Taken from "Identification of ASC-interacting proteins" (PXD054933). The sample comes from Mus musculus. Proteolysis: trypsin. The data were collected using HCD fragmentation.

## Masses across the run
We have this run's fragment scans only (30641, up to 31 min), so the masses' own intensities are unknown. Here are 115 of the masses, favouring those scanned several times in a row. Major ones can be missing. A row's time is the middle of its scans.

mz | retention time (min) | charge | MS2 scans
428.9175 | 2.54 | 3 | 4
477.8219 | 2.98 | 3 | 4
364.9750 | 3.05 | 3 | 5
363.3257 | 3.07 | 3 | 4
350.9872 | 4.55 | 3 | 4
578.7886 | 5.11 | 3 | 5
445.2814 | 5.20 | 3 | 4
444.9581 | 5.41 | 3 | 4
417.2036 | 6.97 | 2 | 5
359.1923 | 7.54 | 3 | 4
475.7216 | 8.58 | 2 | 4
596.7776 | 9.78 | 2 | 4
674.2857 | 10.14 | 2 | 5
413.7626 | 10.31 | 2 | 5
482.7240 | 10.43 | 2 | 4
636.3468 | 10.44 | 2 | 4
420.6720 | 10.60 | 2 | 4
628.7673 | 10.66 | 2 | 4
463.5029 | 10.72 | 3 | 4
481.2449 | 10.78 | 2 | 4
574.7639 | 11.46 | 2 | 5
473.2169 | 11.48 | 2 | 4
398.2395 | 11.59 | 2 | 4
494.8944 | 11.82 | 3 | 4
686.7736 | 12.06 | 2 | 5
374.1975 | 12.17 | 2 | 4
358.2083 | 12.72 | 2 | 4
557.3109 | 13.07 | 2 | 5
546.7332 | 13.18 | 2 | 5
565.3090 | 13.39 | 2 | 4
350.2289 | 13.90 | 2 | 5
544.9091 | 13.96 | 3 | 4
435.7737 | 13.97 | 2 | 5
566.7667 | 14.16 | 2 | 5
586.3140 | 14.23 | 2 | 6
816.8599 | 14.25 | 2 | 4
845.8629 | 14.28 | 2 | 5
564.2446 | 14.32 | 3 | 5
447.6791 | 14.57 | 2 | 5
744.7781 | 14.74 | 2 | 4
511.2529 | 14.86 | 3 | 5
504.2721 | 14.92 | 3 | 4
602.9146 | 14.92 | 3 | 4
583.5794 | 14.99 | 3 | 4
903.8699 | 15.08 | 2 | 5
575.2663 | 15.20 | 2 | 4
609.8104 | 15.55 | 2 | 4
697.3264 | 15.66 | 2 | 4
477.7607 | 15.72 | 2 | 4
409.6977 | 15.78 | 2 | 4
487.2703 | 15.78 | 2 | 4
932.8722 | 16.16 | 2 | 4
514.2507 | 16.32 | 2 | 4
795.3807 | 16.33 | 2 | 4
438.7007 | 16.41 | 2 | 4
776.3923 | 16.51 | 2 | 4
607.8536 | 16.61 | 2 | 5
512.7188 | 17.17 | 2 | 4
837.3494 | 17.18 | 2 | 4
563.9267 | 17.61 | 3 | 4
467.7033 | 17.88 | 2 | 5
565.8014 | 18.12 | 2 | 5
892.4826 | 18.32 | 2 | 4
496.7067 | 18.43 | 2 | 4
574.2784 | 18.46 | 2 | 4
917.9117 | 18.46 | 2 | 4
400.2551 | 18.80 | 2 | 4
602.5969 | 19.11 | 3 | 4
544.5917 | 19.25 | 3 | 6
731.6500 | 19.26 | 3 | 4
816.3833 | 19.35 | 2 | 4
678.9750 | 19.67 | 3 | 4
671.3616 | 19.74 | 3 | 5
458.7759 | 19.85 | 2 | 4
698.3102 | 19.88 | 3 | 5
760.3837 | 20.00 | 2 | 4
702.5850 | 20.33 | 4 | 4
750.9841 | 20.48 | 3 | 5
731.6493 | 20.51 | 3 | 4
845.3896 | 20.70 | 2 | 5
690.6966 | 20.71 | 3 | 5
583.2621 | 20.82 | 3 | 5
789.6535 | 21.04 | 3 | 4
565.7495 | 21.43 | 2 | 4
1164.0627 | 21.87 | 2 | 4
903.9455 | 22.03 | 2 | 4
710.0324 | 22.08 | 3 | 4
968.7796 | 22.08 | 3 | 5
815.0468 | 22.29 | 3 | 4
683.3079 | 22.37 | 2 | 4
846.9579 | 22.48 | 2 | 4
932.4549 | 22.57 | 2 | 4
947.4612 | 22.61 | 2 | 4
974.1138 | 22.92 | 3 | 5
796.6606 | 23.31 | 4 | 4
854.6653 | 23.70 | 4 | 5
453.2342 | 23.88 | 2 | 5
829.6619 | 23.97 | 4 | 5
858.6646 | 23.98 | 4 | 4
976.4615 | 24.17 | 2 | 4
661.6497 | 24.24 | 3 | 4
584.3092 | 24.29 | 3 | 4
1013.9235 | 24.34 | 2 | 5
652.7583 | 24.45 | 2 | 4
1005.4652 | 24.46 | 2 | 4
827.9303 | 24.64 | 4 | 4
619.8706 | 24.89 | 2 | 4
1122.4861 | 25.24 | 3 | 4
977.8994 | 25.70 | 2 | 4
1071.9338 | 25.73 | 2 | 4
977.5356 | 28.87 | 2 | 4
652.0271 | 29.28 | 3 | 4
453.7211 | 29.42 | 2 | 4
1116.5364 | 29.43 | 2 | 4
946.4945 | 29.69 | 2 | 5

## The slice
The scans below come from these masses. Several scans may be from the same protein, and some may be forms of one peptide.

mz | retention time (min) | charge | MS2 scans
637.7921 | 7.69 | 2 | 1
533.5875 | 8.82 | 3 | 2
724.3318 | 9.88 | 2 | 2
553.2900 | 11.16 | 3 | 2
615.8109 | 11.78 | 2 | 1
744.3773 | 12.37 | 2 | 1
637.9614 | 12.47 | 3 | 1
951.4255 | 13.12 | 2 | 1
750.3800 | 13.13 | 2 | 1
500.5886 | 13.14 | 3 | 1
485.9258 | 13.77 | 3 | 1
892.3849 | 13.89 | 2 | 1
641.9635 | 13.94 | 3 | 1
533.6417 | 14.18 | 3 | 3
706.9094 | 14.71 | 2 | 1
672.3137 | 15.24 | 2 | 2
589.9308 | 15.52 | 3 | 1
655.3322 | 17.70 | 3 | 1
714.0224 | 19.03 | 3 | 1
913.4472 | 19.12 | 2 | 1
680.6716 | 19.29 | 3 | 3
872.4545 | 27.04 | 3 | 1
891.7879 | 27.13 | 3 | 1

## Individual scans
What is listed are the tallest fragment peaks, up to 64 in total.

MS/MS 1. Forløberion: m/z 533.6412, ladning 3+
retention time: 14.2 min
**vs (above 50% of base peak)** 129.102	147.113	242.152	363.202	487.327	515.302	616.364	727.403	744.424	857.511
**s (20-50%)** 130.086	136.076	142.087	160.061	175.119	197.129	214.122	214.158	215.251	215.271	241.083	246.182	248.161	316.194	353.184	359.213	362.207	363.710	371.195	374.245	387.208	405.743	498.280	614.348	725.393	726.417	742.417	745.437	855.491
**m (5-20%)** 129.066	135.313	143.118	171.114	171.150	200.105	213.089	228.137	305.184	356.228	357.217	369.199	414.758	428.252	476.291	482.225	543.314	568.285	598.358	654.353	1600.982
Likeliest peptide: KK[Carboxymethyl]VEAQLQELQVK (confidence 0.55) or K[Carboxymethyl]KVEAQLQELQVK (confidence 0.15)
The doubt is over which residue is modified.
From: Myosin-9 (Myh9, Q8VDD5), if the peptide is right
Labelled peaks for the leading candidate: 744.42 [y6], 616.36 [y5], 727.40 [y6-17], 129.10 [y1-18], 363.20 [b6-17^2+], 857.51 [y7], 147.11 [y1], 487.33 [y4], 242.15 [QL internal], 742.42 [b6], 353.18 [LQE-18 internal], 726.42 [y6-18], 371.20 [LQE internal], 363.71 [y6-18^2+], 130.09 [y1-17], 725.39 [b6-17], 246.18 [y2], 855.49 [b7], 614.35 [b5], 374.25 [y3], 356.23 [y3-18], 357.22 [y3-17], 428.25 [b7^2+], 598.36 [y5-18], 543.31 [b4], 200.11 [AQ internal]

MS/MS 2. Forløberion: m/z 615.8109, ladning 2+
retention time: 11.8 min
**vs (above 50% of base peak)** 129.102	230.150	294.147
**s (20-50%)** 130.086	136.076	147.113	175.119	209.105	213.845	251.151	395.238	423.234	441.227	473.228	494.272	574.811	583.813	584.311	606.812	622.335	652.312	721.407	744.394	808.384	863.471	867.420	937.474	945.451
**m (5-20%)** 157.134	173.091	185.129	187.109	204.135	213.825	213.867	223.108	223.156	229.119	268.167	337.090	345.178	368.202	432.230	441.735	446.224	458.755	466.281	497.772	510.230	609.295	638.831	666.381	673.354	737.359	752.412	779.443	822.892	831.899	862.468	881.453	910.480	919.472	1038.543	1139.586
Likeliest peptide: ATLHAQVTDM[Oxidation]K (confidence 0.99)
From: Myosin-9 (Myh9, Q8VDD5)
Labelled peaks: 129.10 [y1-18], 294.15 [y2], 230.15 [y2-64], 744.39 [y7-64], 937.47 [b9], 473.23 [y8^2+], 147.11 [y1], 423.23 [b4], 808.38 [y7], 441.23 [y8-64^2+], 494.27 [b5], 584.31 [prec-64^2+ isotope], 395.24 [a4], 130.09 [y1-17], 583.81 [prec-64^2+], 622.34 [b6], 606.81 [prec-18^2+], 721.41 [b7], 945.45 [y8], 510.23 [y4], 881.45 [y8-64], 173.09 [b2], 446.22 [y4-64], 737.36 [y6], 673.35 [y6-64], 345.18 [y3-64], 919.47 [b9-18], 609.30 [y5], 268.17 [b3-18], 466.28 [a5]

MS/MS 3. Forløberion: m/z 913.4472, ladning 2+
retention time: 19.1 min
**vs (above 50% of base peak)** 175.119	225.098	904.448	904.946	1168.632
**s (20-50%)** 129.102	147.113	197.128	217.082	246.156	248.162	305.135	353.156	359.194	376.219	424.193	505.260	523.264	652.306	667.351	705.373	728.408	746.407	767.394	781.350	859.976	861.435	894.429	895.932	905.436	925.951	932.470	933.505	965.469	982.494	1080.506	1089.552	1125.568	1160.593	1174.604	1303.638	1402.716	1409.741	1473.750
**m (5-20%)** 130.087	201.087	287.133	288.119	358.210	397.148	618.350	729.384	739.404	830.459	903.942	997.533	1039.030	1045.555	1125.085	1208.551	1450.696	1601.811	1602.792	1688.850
Likeliest peptide: HSQAVEELADQLEQTK (confidence 0.99)
From: Myosin-9 (Myh9, Q8VDD5)
Labelled peaks: 904.95 [prec-17^2+], 225.10 [b2], 904.45 [prec-18^2+], 1303.64 [y11], 248.16 [y2], 523.26 [b5], 424.19 [b4], 932.47 [y8], 505.26 [y4], 129.10 [y1-18], 376.22 [y3], 1473.75 [y13], 861.44 [y7], 147.11 [y1], 781.35 [b7], 746.41 [y6], 359.19 [y3-17], 652.31 [b6], 1174.60 [y10], 894.43 [b8], 353.16 [b3], 1402.72 [y12], 1080.51 [b10], 965.47 [b9], 358.21 [y3-18], 1601.81 [y14], 1045.56 [y9], 1688.85 [y15], 729.38 [y6-17], 1450.70 [b13], 1208.55 [b11], 618.35 [y5], 130.09 [y1-17]

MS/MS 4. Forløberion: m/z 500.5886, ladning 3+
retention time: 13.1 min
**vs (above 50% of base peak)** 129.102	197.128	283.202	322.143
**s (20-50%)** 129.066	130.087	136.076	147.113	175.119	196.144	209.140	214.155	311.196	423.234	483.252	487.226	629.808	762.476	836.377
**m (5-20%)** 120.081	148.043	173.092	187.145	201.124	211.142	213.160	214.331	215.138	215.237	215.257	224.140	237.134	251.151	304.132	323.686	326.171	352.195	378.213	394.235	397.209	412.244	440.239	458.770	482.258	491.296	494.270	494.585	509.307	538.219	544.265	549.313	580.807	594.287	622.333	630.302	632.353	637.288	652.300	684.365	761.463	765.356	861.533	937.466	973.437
Likeliest peptide: QIATLHAQVT[Formyl]DM[Oxidation]K (confidence 0.90)
From: Myosin-9 (Myh9, Q8VDD5)
Labelled peaks: 129.10 [y1-18], 147.11 [y1], 836.38 [y7], 130.09 [y1-17], 487.23 [y8^2+], 423.23 [b8-18^2+], 214.16 [a2], 629.81 [y11^2+], 538.22 [y4], 323.69 [b6-18^2+], 509.31 [b5-18], 494.59 [prec-18^3+], 765.36 [y6], 973.44 [y8], 352.20 [TLH internal], 637.29 [y5], 594.29 [y10^2+], 397.21 [b4-17], 224.14 [b2-18]

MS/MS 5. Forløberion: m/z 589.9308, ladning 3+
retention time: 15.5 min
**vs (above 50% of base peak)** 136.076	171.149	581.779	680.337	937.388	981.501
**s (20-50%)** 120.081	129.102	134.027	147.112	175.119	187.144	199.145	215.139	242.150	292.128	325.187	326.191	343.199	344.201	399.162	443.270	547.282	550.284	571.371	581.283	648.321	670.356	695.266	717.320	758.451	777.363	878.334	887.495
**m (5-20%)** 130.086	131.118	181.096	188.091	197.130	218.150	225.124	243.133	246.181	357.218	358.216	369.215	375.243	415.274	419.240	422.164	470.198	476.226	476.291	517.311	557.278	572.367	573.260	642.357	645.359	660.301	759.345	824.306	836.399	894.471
Likeliest peptide: KMEDGVGC[+58.0055]LETAEEAK (confidence 0.90)
From: Myosin-9 (Myh9, Q8VDD5)
Labelled peaks: 648.32 [y6], 129.10 [y1-18], 777.36 [y7], 147.11 [y1], 547.28 [y5], 878.33 [b8], 717.32 [b7], 130.09 [y1-17], 218.15 [y2], 476.23 [y4], 660.30 [b6], 759.35 [y7-18]

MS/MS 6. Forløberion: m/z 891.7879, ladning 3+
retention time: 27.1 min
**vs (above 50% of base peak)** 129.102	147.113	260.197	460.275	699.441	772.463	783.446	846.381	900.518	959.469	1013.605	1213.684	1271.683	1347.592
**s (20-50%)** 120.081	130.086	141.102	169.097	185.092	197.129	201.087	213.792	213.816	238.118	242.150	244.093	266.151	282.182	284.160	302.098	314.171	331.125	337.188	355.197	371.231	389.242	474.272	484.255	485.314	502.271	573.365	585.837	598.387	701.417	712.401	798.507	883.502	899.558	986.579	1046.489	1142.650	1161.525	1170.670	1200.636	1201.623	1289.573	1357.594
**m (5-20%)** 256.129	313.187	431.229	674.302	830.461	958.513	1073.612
Likeliest peptide: unidentified

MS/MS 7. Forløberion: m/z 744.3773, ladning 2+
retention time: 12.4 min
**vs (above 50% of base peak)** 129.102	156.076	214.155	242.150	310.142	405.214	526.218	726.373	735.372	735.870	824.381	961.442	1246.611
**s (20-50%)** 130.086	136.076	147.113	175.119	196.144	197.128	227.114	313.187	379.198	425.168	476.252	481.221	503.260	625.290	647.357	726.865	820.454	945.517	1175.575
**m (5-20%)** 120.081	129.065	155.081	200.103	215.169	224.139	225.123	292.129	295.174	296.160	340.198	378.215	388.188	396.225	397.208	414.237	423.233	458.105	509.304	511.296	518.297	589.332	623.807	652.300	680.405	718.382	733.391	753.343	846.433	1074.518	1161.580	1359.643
Compared with scan 4, this peptide measures about 12.00 Da lighter. Recurring here: scan 4's y1. Moved by the same mass: scan 4's y4 to 526.22, y5 to 625.29, y6 to 753.34, y7 to 824.38, y8 to 961.44.
Likeliest peptide: QIATLHAQVTDM[Dioxidation]K (confidence 0.90)
From: Myosin-9 (Myh9, Q8VDD5)
Labelled peaks: 310.14 [y2], 735.87 [prec-17^2+], 129.10 [y1-18], 242.15 [b2], 214.16 [a2], 961.44 [y8], 735.37 [prec-18^2+], 824.38 [y7], 1246.61 [y11], 526.22 [y4], 130.09 [y1-17], 147.11 [y1], 625.29 [y5], 425.17 [y3], 1175.58 [y10], 313.19 [b3], 647.36 [b6-17], 481.22 [y8^2+], 945.52 [b9-17], 1074.52 [y9], 623.81 [y11^2+], 296.16 [b3-17], 397.21 [b4-17], 753.34 [y6], 1161.58 [b11-17], 396.23 [b4-18], 200.10 [AQ internal], 224.14 [b2-18], 295.17 [b3-18], 718.38 [b7-17], 509.30 [b5-18], 414.24 [b4], 225.12 [b2-17], 423.23 [b8-18^2+]

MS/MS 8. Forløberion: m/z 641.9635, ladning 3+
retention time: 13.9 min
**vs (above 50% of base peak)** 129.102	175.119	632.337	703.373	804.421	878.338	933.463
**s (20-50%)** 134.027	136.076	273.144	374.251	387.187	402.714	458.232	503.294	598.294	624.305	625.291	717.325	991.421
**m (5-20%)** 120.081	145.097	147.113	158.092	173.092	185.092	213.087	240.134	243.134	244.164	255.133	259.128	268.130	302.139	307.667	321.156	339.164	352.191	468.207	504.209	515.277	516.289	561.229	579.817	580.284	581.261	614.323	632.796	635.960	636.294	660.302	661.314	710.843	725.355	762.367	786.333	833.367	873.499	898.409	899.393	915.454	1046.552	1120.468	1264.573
Relative to scan 5, the neutral mass is about 156.10 Da heavier. Recurring here: scan 5's b6, b7 and b8. Moved by the same mass: that scan's y2 to 374.25 (y3 here), y4 to 632.34 (y5 here), y5 to 703.37 (y6 here), y6 to 804.42 (y7 here), y7 to 933.46 (y8 here).
Likeliest peptide: KMEDGVGC[+58.0055]LETAEEAKR (confidence 0.90)
From: Myosin-9 (Myh9, Q8VDD5)
Labelled peaks: 804.42 [y7], 175.12 [y1], 632.34 [y5], 703.37 [y6], 878.34 [b8], 933.46 [y8], 503.29 [y4], 991.42 [b9], 374.25 [y3], 458.23 [y8-18^2+], 402.71 [y7^2+], 717.33 [b7], 1264.57 [y11], 660.30 [b6], 915.45 [y8-18], 1120.47 [b10], 632.80 [y11^2+], 352.19 [y6^2+], 1046.55 [y9], 173.09 [TA internal], 504.21 [b4], 636.29 [prec-17^3+], 614.32 [y5-18], 145.10 [TA-28 internal], 158.09 [y1-17], 243.13 [LE internal], 561.23 [b5], 710.84 [y13^2+], 307.67 [y5-18^2+], 635.96 [prec-18^3+]

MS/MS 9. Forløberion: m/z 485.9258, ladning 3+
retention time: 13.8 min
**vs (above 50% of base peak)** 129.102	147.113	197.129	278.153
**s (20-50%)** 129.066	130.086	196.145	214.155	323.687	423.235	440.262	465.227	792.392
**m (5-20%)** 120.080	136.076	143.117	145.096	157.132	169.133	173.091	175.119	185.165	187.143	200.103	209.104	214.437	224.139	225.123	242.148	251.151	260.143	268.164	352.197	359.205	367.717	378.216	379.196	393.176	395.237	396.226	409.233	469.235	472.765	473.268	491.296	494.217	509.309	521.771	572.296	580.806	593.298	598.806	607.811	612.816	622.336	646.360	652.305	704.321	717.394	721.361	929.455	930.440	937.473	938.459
Relative to scan 7, this peptide measures about 31.98 Da lighter. The peaks in common include that scan's b2 and y1. Shifted by that mass: that scan's y2 to 278.15, y3 to 393.18, y5 to 593.30, y6 to 721.36, y7 to 792.39.
Likeliest peptide: QIATLHAQVTDMK (confidence 0.99)
From: Myosin-9 (Myh9, Q8VDD5)
Labelled peaks: 278.15 [y2], 129.10 [y1-18], 147.11 [y1], 423.24 [b8-18^2+], 792.39 [y7], 214.16 [a2], 130.09 [y1-17], 465.23 [y8^2+], 323.69 [b6-18^2+], 593.30 [y5], 509.31 [b5-18], 929.46 [y8], 580.81 [b11-18^2+], 607.81 [y11^2+], 572.30 [y10^2+], 352.20 [TLH internal], 721.36 [y6], 224.14 [b2-18], 359.21 [b7-18^2+], 209.10 [HA internal], 521.77 [y9^2+], 225.12 [b2-17], 260.14 [y2-18], 200.10 [AQ internal], 251.15 [LH internal], 396.23 [b4-18], 598.81 [y11-18^2+], 145.10 [AT-28 internal], 242.15 [b2], 704.32 [y6-17], 393.18 [y3], 173.09 [AT internal], 717.39 [b7-18], 646.36 [b6-18], 473.27 [b9-17^2+], 472.77 [b9-18^2+]

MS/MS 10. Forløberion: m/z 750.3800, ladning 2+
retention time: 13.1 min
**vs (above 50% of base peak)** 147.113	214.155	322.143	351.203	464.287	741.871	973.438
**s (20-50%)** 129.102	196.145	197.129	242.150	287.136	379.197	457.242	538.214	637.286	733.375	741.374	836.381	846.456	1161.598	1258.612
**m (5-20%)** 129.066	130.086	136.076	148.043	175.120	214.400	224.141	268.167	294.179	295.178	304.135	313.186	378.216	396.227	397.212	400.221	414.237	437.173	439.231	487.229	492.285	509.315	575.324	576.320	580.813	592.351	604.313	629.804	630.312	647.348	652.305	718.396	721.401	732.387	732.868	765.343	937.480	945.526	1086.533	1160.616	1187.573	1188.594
Same neutral mass as scan 4, in a different charge state and at about the same time. Shared peaks include that scan's y1, y4, y5, y6, y7, y8, y8^2+ and y11^2+.
Likeliest peptide: QIATLHAQVT[Formyl]DM[Oxidation]K (confidence 0.75)
From: Myosin-9 (Myh9, Q8VDD5), if the peptide is right
Labelled peaks: 214.16 [a2], 741.87 [prec-17^2+], 147.11 [y1], 973.44 [y8], 836.38 [y7], 129.10 [y1-18], 1258.61 [y11], 242.15 [b2], 741.37 [prec-18^2+], 637.29 [y5], 846.46 [b8-17], 538.21 [y4], 130.09 [y1-17], 295.18 [b3-18], 647.35 [b6-17], 1086.53 [y9], 1187.57 [y10], 397.21 [b4-17], 396.23 [b4-18], 313.19 [b3], 718.40 [b7-17], 487.23 [y8^2+], 224.14 [b2-18], 765.34 [y6], 629.80 [y11^2+], 945.53 [b9-17], 414.24 [b4], 509.32 [b5-18], 1188.59 [b11-18]

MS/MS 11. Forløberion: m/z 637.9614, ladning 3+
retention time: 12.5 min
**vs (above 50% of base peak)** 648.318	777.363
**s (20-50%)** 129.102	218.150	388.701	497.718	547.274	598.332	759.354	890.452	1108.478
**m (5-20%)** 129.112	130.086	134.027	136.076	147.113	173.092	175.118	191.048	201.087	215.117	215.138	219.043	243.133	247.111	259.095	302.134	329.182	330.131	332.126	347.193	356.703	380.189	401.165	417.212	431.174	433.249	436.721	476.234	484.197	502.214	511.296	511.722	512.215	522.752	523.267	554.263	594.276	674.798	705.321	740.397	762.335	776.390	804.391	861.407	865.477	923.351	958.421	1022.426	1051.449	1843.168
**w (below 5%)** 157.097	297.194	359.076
Relative to scan 5, the neutral mass is about 144.09 Da heavier. The peaks in common include scan 5's y1, y2, y4, y5, y6 and y7. Shifted by that mass: that scan's b6 to 804.39 (b7 here), b7 to 861.41 (b8 here), b8 to 1022.43 (b9 here).
Likeliest peptide: KKM[+15.9949]EDGVGC[+58.0055]LETAEEAK (confidence 0.90)
From: Myosin-9 (Myh9, Q8VDD5)
Labelled peaks: 648.32 [y6], 777.36 [y7], 129.10 [b2^2+], 890.45 [y8], 218.15 [y2], 547.27 [y5], 1108.48 [y10], 759.35 [y7-18], 1022.43 [b9], 147.11 [y1], 804.39 [b7], 219.04 [GC[+58.0055] internal], 191.05 [GC[+58.0055]-28 internal], 347.19 [y3], 476.23 [y4], 201.09 [AE internal], 740.40 [b7-64], 705.32 [b6], 861.41 [b8], 243.13 [LE internal], 215.14 [LE-28 internal], 1051.45 [y9], 329.18 [y3-18], 330.13 [AEE internal], 130.09 [y1-17], 511.72 [b9^2+], 436.72 [y8-18^2+], 431.17 [ETAE internal], 332.13 [GC[+58.0055]L internal], 173.09 [TA internal], 674.80 [b12-17^2+], 401.17 [EDGV internal], 302.13 [ETA internal], 157.10 [GV internal]

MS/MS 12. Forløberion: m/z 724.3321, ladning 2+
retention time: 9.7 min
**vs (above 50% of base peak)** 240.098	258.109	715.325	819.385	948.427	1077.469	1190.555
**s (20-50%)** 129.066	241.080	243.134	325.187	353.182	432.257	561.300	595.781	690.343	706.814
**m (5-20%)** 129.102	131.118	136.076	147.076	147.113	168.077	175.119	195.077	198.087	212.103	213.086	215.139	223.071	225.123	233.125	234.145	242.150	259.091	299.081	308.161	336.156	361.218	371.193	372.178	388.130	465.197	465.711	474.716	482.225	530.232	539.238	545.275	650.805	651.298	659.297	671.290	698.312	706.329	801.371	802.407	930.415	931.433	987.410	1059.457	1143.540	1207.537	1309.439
Likeliest peptide: EQLEEEEEAK[Carboxymethyl]R (confidence 0.70)
From: Myosin-9 (Myh9, Q8VDD5), if the peptide is right
Labelled peaks: 1077.47 [y8], 948.43 [y7], 1190.56 [y9], 240.10 [b2-18], 258.11 [b2], 819.39 [y6], 715.33 [prec-18^2+], 353.18 [b3-18], 690.34 [y5], 432.26 [y3], 595.78 [y9^2+], 241.08 [b2-17], 561.30 [y4], 243.13 [LE internal], 651.30 [y10-17^2+], 1059.46 [y8-18], 242.15 [QL internal], 371.19 [b3], 930.42 [y7-18], 361.22 [y2], 539.24 [y8^2+], 259.09 [EE internal], 530.23 [y8-18^2+], 650.81 [y10-18^2+], 482.23 [b4-18], 175.12 [y1], 474.72 [y7^2+], 225.12 [LE-18 internal], 801.37 [y6-18], 215.14 [LE-28 internal], 372.18 [LEE internal], 465.71 [y7-18^2+]

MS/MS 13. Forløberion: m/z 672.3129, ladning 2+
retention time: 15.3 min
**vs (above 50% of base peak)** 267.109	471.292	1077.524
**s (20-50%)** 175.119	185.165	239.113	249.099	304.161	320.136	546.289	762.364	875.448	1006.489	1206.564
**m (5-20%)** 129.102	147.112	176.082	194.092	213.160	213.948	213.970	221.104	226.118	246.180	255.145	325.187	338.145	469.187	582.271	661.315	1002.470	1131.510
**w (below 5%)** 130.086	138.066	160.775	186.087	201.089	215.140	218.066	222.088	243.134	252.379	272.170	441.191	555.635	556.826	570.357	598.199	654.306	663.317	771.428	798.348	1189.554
Likeliest peptide: HEAMITDLEER (confidence 0.90)
From: Myosin-9 (Myh9, Q8VDD5)
Labelled peaks: 1077.52 [y9], 267.11 [b2], 1206.56 [y10], 239.11 [a2], 546.29 [y4], 1006.49 [y8], 320.14 [b3-18], 762.36 [y6], 875.45 [y7], 304.16 [y2], 175.12 [y1], 249.10 [b2-18], 338.15 [b3], 469.19 [b4], 582.27 [b5], 661.32 [y5], 243.13 [LE internal], 798.35 [b7], 663.32 [prec-18^2+], 215.14 [IT internal], 441.19 [a4], 201.09 [EA internal]

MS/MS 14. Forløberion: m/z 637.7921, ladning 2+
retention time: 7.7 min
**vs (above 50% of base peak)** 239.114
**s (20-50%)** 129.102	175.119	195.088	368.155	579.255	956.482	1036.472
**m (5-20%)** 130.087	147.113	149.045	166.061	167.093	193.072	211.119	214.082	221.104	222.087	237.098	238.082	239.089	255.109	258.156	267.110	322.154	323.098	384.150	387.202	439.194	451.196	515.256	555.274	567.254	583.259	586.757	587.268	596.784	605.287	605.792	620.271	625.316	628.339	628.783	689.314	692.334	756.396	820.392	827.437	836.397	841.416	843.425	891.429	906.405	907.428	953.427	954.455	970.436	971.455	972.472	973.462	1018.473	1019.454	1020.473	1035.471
Likeliest peptide: unidentified

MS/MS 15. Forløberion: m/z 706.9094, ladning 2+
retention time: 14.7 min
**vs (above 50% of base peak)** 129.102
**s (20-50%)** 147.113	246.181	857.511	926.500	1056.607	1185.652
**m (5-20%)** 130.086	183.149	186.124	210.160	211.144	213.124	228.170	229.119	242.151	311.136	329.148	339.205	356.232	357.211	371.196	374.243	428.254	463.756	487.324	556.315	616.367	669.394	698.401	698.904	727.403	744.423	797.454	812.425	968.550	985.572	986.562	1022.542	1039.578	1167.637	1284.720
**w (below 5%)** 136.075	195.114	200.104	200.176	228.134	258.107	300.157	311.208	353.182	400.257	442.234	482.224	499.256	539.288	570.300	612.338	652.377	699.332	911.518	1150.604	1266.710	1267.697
Likeliest peptide: KVEAQLQELQVK (confidence 0.99)
From: Myosin-9 (Myh9, Q8VDD5)
Labelled peaks: 129.10 [y1-18], 1185.65 [y10], 857.51 [y7], 1056.61 [y9], 246.18 [y2], 147.11 [y1], 926.50 [b8], 357.21 [b3], 1284.72 [y11], 1039.58 [b9], 744.42 [y6], 487.32 [y4], 1167.64 [b10], 228.17 [b2], 616.37 [y5], 130.09 [y1-17], 339.21 [b3-18], 698.90 [prec-17^2+ isotope], 968.55 [y8-17], 374.24 [y3], 985.57 [y8], 356.23 [y3-18], 371.20 [LQE internal], 242.15 [QL internal], 463.76 [b8^2+], 698.40 [prec-17^2+], 210.16 [b2-18], 556.32 [b5], 428.25 [b4], 1022.54 [b9-17], 727.40 [y6-17], 329.15 [EAQ internal], 669.39 [b6], 797.45 [b7], 229.12 [VE internal], 311.14 [EAQ-18 internal], 211.14 [b2-17], 258.11 [QE internal], 353.18 [LQE-18 internal], 1266.71 [b11], 300.16 [VEA internal], 442.23 [EAQL internal], 200.18 [a2], 1150.60 [b10-17], 200.10 [AQ internal], 539.29 [b5-17], 400.26 [a4], 652.38 [b6-17], 1267.70 [y11-17], 228.13 [QV internal]

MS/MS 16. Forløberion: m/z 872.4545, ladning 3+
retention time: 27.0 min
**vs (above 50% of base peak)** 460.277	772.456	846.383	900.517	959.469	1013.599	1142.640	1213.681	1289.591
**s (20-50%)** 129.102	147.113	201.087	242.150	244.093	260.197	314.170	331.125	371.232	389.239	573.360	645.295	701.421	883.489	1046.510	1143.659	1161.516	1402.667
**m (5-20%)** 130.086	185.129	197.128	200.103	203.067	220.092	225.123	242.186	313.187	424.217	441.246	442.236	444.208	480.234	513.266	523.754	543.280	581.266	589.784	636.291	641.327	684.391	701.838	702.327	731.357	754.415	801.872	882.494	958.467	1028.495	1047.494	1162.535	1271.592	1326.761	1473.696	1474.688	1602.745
Likeliest peptide: KLEGDSTDLSDQIAELQAQIAELK (confidence 0.99)
From: Myosin-9 (Myh9, Q8VDD5)
Labelled peaks: 1213.68 [y11], 772.46 [y7], 900.52 [y8], 1289.59 [b12], 959.47 [b9], 1013.60 [y9], 460.28 [y4], 1142.64 [y10], 846.38 [b8], 260.20 [y2], 129.10 [y1-18], 371.23 [b3], 883.49 [y8-17], 147.11 [y1], 701.42 [y6], 389.24 [y3], 201.09 [AE internal], 1161.52 [b11], 573.36 [y5], 645.30 [b12^2+], 1046.51 [b10], 1402.67 [b13], 244.09 [DQ internal], 331.13 [SDQ internal], 242.15 [QI internal], 314.17 [IAE internal], 701.84 [b13^2+], 1602.75 [b15], 203.07 [DS internal], 543.28 [b5], 313.19 [QIA internal], 200.10 [QA internal], 130.09 [y1-17], 581.27 [b11^2+], 523.75 [b10^2+], 684.39 [y6-17], 1326.76 [y12], 444.21 [LSDQ internal], 1474.69 [b14 isotope], 882.49 [y8-18], 441.25 [LQAQ internal], 636.29 [b12-18^2+], 242.19 [b2], 731.36 [b7], 801.87 [b15^2+], 1473.70 [b14], 185.13 [IA internal], 1028.50 [b10-18], 480.23 [b9^2+]

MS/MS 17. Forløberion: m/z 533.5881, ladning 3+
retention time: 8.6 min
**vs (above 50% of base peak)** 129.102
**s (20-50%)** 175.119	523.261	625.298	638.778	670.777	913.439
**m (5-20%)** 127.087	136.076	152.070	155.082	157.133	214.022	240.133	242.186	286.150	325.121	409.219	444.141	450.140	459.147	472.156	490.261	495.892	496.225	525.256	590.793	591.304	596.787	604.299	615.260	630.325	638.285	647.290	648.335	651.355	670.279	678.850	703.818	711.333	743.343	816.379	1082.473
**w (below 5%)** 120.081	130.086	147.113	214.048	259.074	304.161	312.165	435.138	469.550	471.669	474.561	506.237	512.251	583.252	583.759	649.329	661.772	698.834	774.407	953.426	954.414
Likeliest peptide: LKQM[Oxidation]EDEK[Carboxymethyl]NSFR (confidence 0.35)
From: Myosin-9 (Myh9, Q8VDD5), if the peptide is right
Labelled peaks: 175.12 [y1], 670.78 [y10-17^2+], 523.26 [y4], 670.28 [y10-18^2+], 409.22 [y3], 496.23 [y11^3+ isotope], 703.82 [b11-18^2+], 242.19 [b2], 495.89 [y11^3+], 615.26 [y9^2+], 1082.47 [y8], 953.43 [y7], 120.08 [F immonium], 512.25 [prec-64^3+], 506.24 [y4-17]

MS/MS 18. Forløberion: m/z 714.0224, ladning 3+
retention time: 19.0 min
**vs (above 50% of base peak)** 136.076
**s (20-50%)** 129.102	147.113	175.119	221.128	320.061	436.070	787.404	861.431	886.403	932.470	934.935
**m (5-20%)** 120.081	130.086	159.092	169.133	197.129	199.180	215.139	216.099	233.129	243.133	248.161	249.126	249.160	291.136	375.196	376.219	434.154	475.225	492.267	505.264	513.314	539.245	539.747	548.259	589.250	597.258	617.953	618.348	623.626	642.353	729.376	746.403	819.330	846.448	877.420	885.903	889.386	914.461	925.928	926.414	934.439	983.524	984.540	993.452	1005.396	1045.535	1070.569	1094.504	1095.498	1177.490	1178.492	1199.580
Compared with scan 3, this peptide measures about 314.17 Da heavier. Recurring here: scan 3's y2, y3, y4, y5, y6, y7, y8 and y9. Moved by the same mass: scan 3's b7 to 1095.50 (b9 here).
Likeliest peptide: QK[Carboxymethyl]HSQAVEELADQLEQTK (confidence 0.65)
From: Myosin-9 (Myh9, Q8VDD5), if the peptide is right
Labelled peaks: 932.47 [y8], 861.43 [y7], 129.10 [y1-18], 147.11 [y1], 548.26 [b9^2+], 1045.54 [y9], 539.75 [b9-17^2+], 729.38 [y6-17], 539.25 [b9-18^2+], 746.40 [y6], 618.35 [y5], 130.09 [y1-17], 1095.50 [b9], 505.26 [y4], 376.22 [y3], 248.16 [y2], 914.46 [y8-18], 475.23 [b8-17^2+]

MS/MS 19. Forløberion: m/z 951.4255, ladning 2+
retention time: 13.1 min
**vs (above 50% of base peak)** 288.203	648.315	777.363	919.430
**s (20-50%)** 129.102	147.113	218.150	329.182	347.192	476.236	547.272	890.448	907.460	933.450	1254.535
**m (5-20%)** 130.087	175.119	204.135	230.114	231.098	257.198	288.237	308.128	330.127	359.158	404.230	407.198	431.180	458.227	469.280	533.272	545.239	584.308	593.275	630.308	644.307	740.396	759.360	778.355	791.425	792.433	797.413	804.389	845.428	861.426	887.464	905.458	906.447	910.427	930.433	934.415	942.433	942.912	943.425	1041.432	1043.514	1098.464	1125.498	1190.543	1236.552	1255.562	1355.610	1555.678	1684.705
Likeliest peptide: KKM[+15.9949]EDGVGC[+47.9847]LETAEEAK (confidence 0.40)
From: Myosin-9 (Myh9, Q8VDD5), if the peptide is right
Labelled peaks: 777.36 [y7], 919.43 [prec-64^2+], 547.27 [y5], 218.15 [y2], 476.24 [y4], 129.10 [y1-18], 347.19 [y3], 890.45 [y8], 329.18 [y3-18], 1254.54 [b11], 147.11 [y1], 804.39 [b7], 942.43 [prec-18^2+], 533.27 [b4], 584.31 [b5-64], 942.91 [prec-17^2+], 861.43 [b8], 1125.50 [b10], 740.40 [b7-64], 257.20 [b2], 130.09 [y1-17], 458.23 [y4-18], 759.36 [y7-18], 630.31 [y6-18], 431.18 [ETAE internal], 1098.46 [y10], 404.23 [b3], 1236.55 [y12-18], 1041.43 [y9], 1190.54 [b11-64], 1684.71 [b15], 797.41 [b8-64], 1555.68 [b14], 330.13 [AEE internal], 231.10 [ET internal], 469.28 [b4-64]

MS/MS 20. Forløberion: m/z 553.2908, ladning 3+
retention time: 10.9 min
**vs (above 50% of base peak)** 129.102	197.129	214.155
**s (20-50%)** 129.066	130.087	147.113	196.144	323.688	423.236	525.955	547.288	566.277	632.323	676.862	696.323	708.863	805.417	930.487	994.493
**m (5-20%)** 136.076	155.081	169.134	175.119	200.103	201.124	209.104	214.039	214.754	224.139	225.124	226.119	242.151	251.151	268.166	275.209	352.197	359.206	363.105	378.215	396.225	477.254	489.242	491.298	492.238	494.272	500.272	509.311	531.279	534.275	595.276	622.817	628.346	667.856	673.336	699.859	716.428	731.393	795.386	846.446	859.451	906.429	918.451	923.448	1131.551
Relative to scan 4, this peptide measures about 158.11 Da heavier. The peaks in common include scan 4's y1. Moved by the same mass: that scan's y4 to 696.32 (y5 here), y5 to 795.39 (y6 here), y6 to 923.45 (y7 here), y7 to 994.49 (y8 here), y8 to 1131.55 (y9 here).
Likeliest peptide: QIATLHAQVTDM[Oxidation]K[Carboxymethyl]K (confidence 0.60)
From: Myosin-9 (Myh9, Q8VDD5), if the peptide is right
Labelled peaks: 129.10 [y1-18], 214.16 [a2], 708.86 [y12^2+], 423.24 [b8-18^2+], 566.28 [y9^2+], 147.11 [y1], 547.29 [prec-18^3+], 994.49 [y8], 696.32 [y5], 676.86 [y12-64^2+], 323.69 [b6-18^2+], 130.09 [y1-17], 930.49 [y8-64], 632.32 [y5-64], 795.39 [y6], 534.28 [y9-64^2+], 673.34 [y11^2+], 509.31 [b5-18], 595.28 [y4], 359.21 [b7-18^2+], 251.15 [LH internal], 489.24 [y8-17^2+], 906.43 [y7-17], 923.45 [y7], 846.45 [b8-17], 622.82 [y10^2+], 731.39 [y6-64], 209.10 [HA internal], 224.14 [b2-18], 699.86 [y12-18^2+], 859.45 [y7-64], 225.12 [b2-17], 201.12 [VT internal], 1131.55 [y9], 242.15 [b2], 396.23 [b4-18], 352.20 [TLH internal], 200.10 [AQ internal], 531.28 [y4-64]

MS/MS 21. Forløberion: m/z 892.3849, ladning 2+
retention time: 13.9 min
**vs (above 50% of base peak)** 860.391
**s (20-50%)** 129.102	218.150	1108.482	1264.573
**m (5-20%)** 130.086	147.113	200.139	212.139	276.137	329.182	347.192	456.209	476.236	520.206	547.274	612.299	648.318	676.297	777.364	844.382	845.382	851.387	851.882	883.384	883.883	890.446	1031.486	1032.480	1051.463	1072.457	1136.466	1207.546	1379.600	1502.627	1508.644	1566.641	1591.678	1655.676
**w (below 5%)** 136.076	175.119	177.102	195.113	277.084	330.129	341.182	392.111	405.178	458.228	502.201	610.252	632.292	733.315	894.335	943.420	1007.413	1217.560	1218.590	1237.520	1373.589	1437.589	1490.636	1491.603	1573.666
Relative to scan 5, the neutral mass is about 15.98 Da heavier. Shared peaks include scan 5's y1, y2, y4, y5, y6 and y7. Shifted by that mass: scan 5's b6 to 676.30, b7 to 733.32, b8 to 894.34.
Likeliest peptide: KM[+15.9949]EDGVGC[+58.0055]LETAEEAK (confidence 0.90)
From: Myosin-9 (Myh9, Q8VDD5)
Labelled peaks: 860.39 [prec-64^2+], 1108.48 [y10], 129.10 [y1-18], 218.15 [y2], 1264.57 [y12], 520.21 [b4], 648.32 [y6], 147.11 [y1], 1508.64 [y14], 212.14 [b2-64], 456.21 [b4-64], 883.88 [prec-17^2+], 1379.60 [y13], 476.24 [y4], 612.30 [b6-64], 347.19 [y3], 676.30 [b6], 329.18 [y3-18], 547.27 [y5], 276.14 [b2], 777.36 [y7], 883.38 [prec-18^2+], 890.45 [y8], 130.09 [y1-17], 1051.46 [y9], 1591.68 [y15-64], 1566.64 [b14], 1207.55 [y11], 1136.47 [b10], 1655.68 [y15], 1502.63 [b14-64], 1072.46 [b10-64], 200.14 [y2-18], 1373.59 [b13-64], 405.18 [b3], 1437.59 [b13], 1007.41 [b9], 1490.64 [y14-18], 277.08 [M[+15.9949]E internal], 1573.67 [b15-64], 341.18 [b3-64], 330.13 [AEE internal], 894.34 [b8], 392.11 [M[+15.9949]ED internal], 458.23 [y4-18], 610.25 [b11-18^2+], 1491.60 [y14-17], 943.42 [b9-64], 733.32 [b7], 502.20 [b4-18], 1237.52 [b11]

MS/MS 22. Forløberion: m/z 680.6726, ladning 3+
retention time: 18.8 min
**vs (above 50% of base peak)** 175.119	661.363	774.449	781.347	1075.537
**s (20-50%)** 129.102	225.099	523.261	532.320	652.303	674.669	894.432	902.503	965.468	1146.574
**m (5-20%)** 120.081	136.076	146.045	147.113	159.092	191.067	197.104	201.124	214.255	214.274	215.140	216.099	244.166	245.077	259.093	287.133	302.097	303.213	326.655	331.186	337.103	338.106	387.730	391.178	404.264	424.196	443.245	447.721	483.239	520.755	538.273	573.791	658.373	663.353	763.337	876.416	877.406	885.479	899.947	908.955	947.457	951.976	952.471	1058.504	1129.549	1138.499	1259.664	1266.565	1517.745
Likeliest peptide: not identified

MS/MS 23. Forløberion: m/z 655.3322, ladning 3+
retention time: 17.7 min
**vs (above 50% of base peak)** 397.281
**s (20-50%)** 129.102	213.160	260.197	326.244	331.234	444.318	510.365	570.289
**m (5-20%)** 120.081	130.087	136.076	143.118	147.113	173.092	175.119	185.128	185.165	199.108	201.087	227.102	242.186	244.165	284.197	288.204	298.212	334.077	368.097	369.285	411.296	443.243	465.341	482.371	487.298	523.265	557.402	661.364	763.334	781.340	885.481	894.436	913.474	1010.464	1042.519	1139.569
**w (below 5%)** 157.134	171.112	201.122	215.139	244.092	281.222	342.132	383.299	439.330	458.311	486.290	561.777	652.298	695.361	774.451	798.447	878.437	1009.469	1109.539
Likeliest peptide: unidentified

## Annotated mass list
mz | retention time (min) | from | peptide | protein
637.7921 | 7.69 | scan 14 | unlabelled | -
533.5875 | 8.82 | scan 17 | LKQM[Oxidation]EDEK[Carboxymethyl]NSFR (only a guess) | Myh9, if the peptide is right
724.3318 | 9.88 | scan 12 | EQLEEEEEAK[Carboxymethyl]R (uncertain) | Myh9, if the peptide is right
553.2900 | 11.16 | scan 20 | QIATLHAQVTDM[Oxidation]K[Carboxymethyl]K (uncertain) | Myh9, if the peptide is right
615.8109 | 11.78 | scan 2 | ATLHAQVTDM[Oxidation]K | Myh9
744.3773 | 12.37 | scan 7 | QIATLHAQVTDM[Dioxidation]K | Myh9
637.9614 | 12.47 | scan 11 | KKM[+15.9949]EDGVGC[+58.0055]LETAEEAK | Myh9
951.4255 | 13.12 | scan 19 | KKM[+15.9949]EDGVGC[+47.9847]LETAEEAK (only a guess) | Myh9, if the peptide is right
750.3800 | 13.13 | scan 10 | QIATLHAQVT[Formyl]DM[Oxidation]K (uncertain) | Myh9, if the peptide is right
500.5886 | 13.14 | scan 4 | QIATLHAQVT[Formyl]DM[Oxidation]K | Myh9
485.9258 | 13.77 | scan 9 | QIATLHAQVTDMK | Myh9
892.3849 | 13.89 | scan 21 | KM[+15.9949]EDGVGC[+58.0055]LETAEEAK | Myh9
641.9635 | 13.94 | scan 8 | KMEDGVGC[+58.0055]LETAEEAKR | Myh9
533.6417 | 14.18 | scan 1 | KK[Carboxymethyl]VEAQLQELQVK (uncertain) | Myh9, if the peptide is right
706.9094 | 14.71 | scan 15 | KVEAQLQELQVK | Myh9
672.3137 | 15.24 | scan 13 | HEAMITDLEER | Myh9
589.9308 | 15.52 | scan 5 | KMEDGVGC[+58.0055]LETAEEAK | Myh9
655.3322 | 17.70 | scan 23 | unlabelled | -
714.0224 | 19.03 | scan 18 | QK[Carboxymethyl]HSQAVEELADQLEQTK (uncertain) | Myh9, if the peptide is right
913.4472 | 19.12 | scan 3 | HSQAVEELADQLEQTK | Myh9
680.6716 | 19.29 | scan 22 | unlabelled | -
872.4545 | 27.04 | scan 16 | KLEGDSTDLSDQIAELQAQIAELK | Myh9
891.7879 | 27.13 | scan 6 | unlabelled | -

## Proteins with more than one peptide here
- Scans 2, 3, 4, 5, 7, 8, 9, 11, 13, 15, 16 and 21: 9 peptides of Myosin-9 (Myh9, Q8VDD5). These scans cover residues 1025-1035, 1052-1075, 1194-1209, 1249-1260 and 1358-1388 of its 1960 residues. Scans 1, 10, 12, 17, 18, 19 and 20 may belong here too.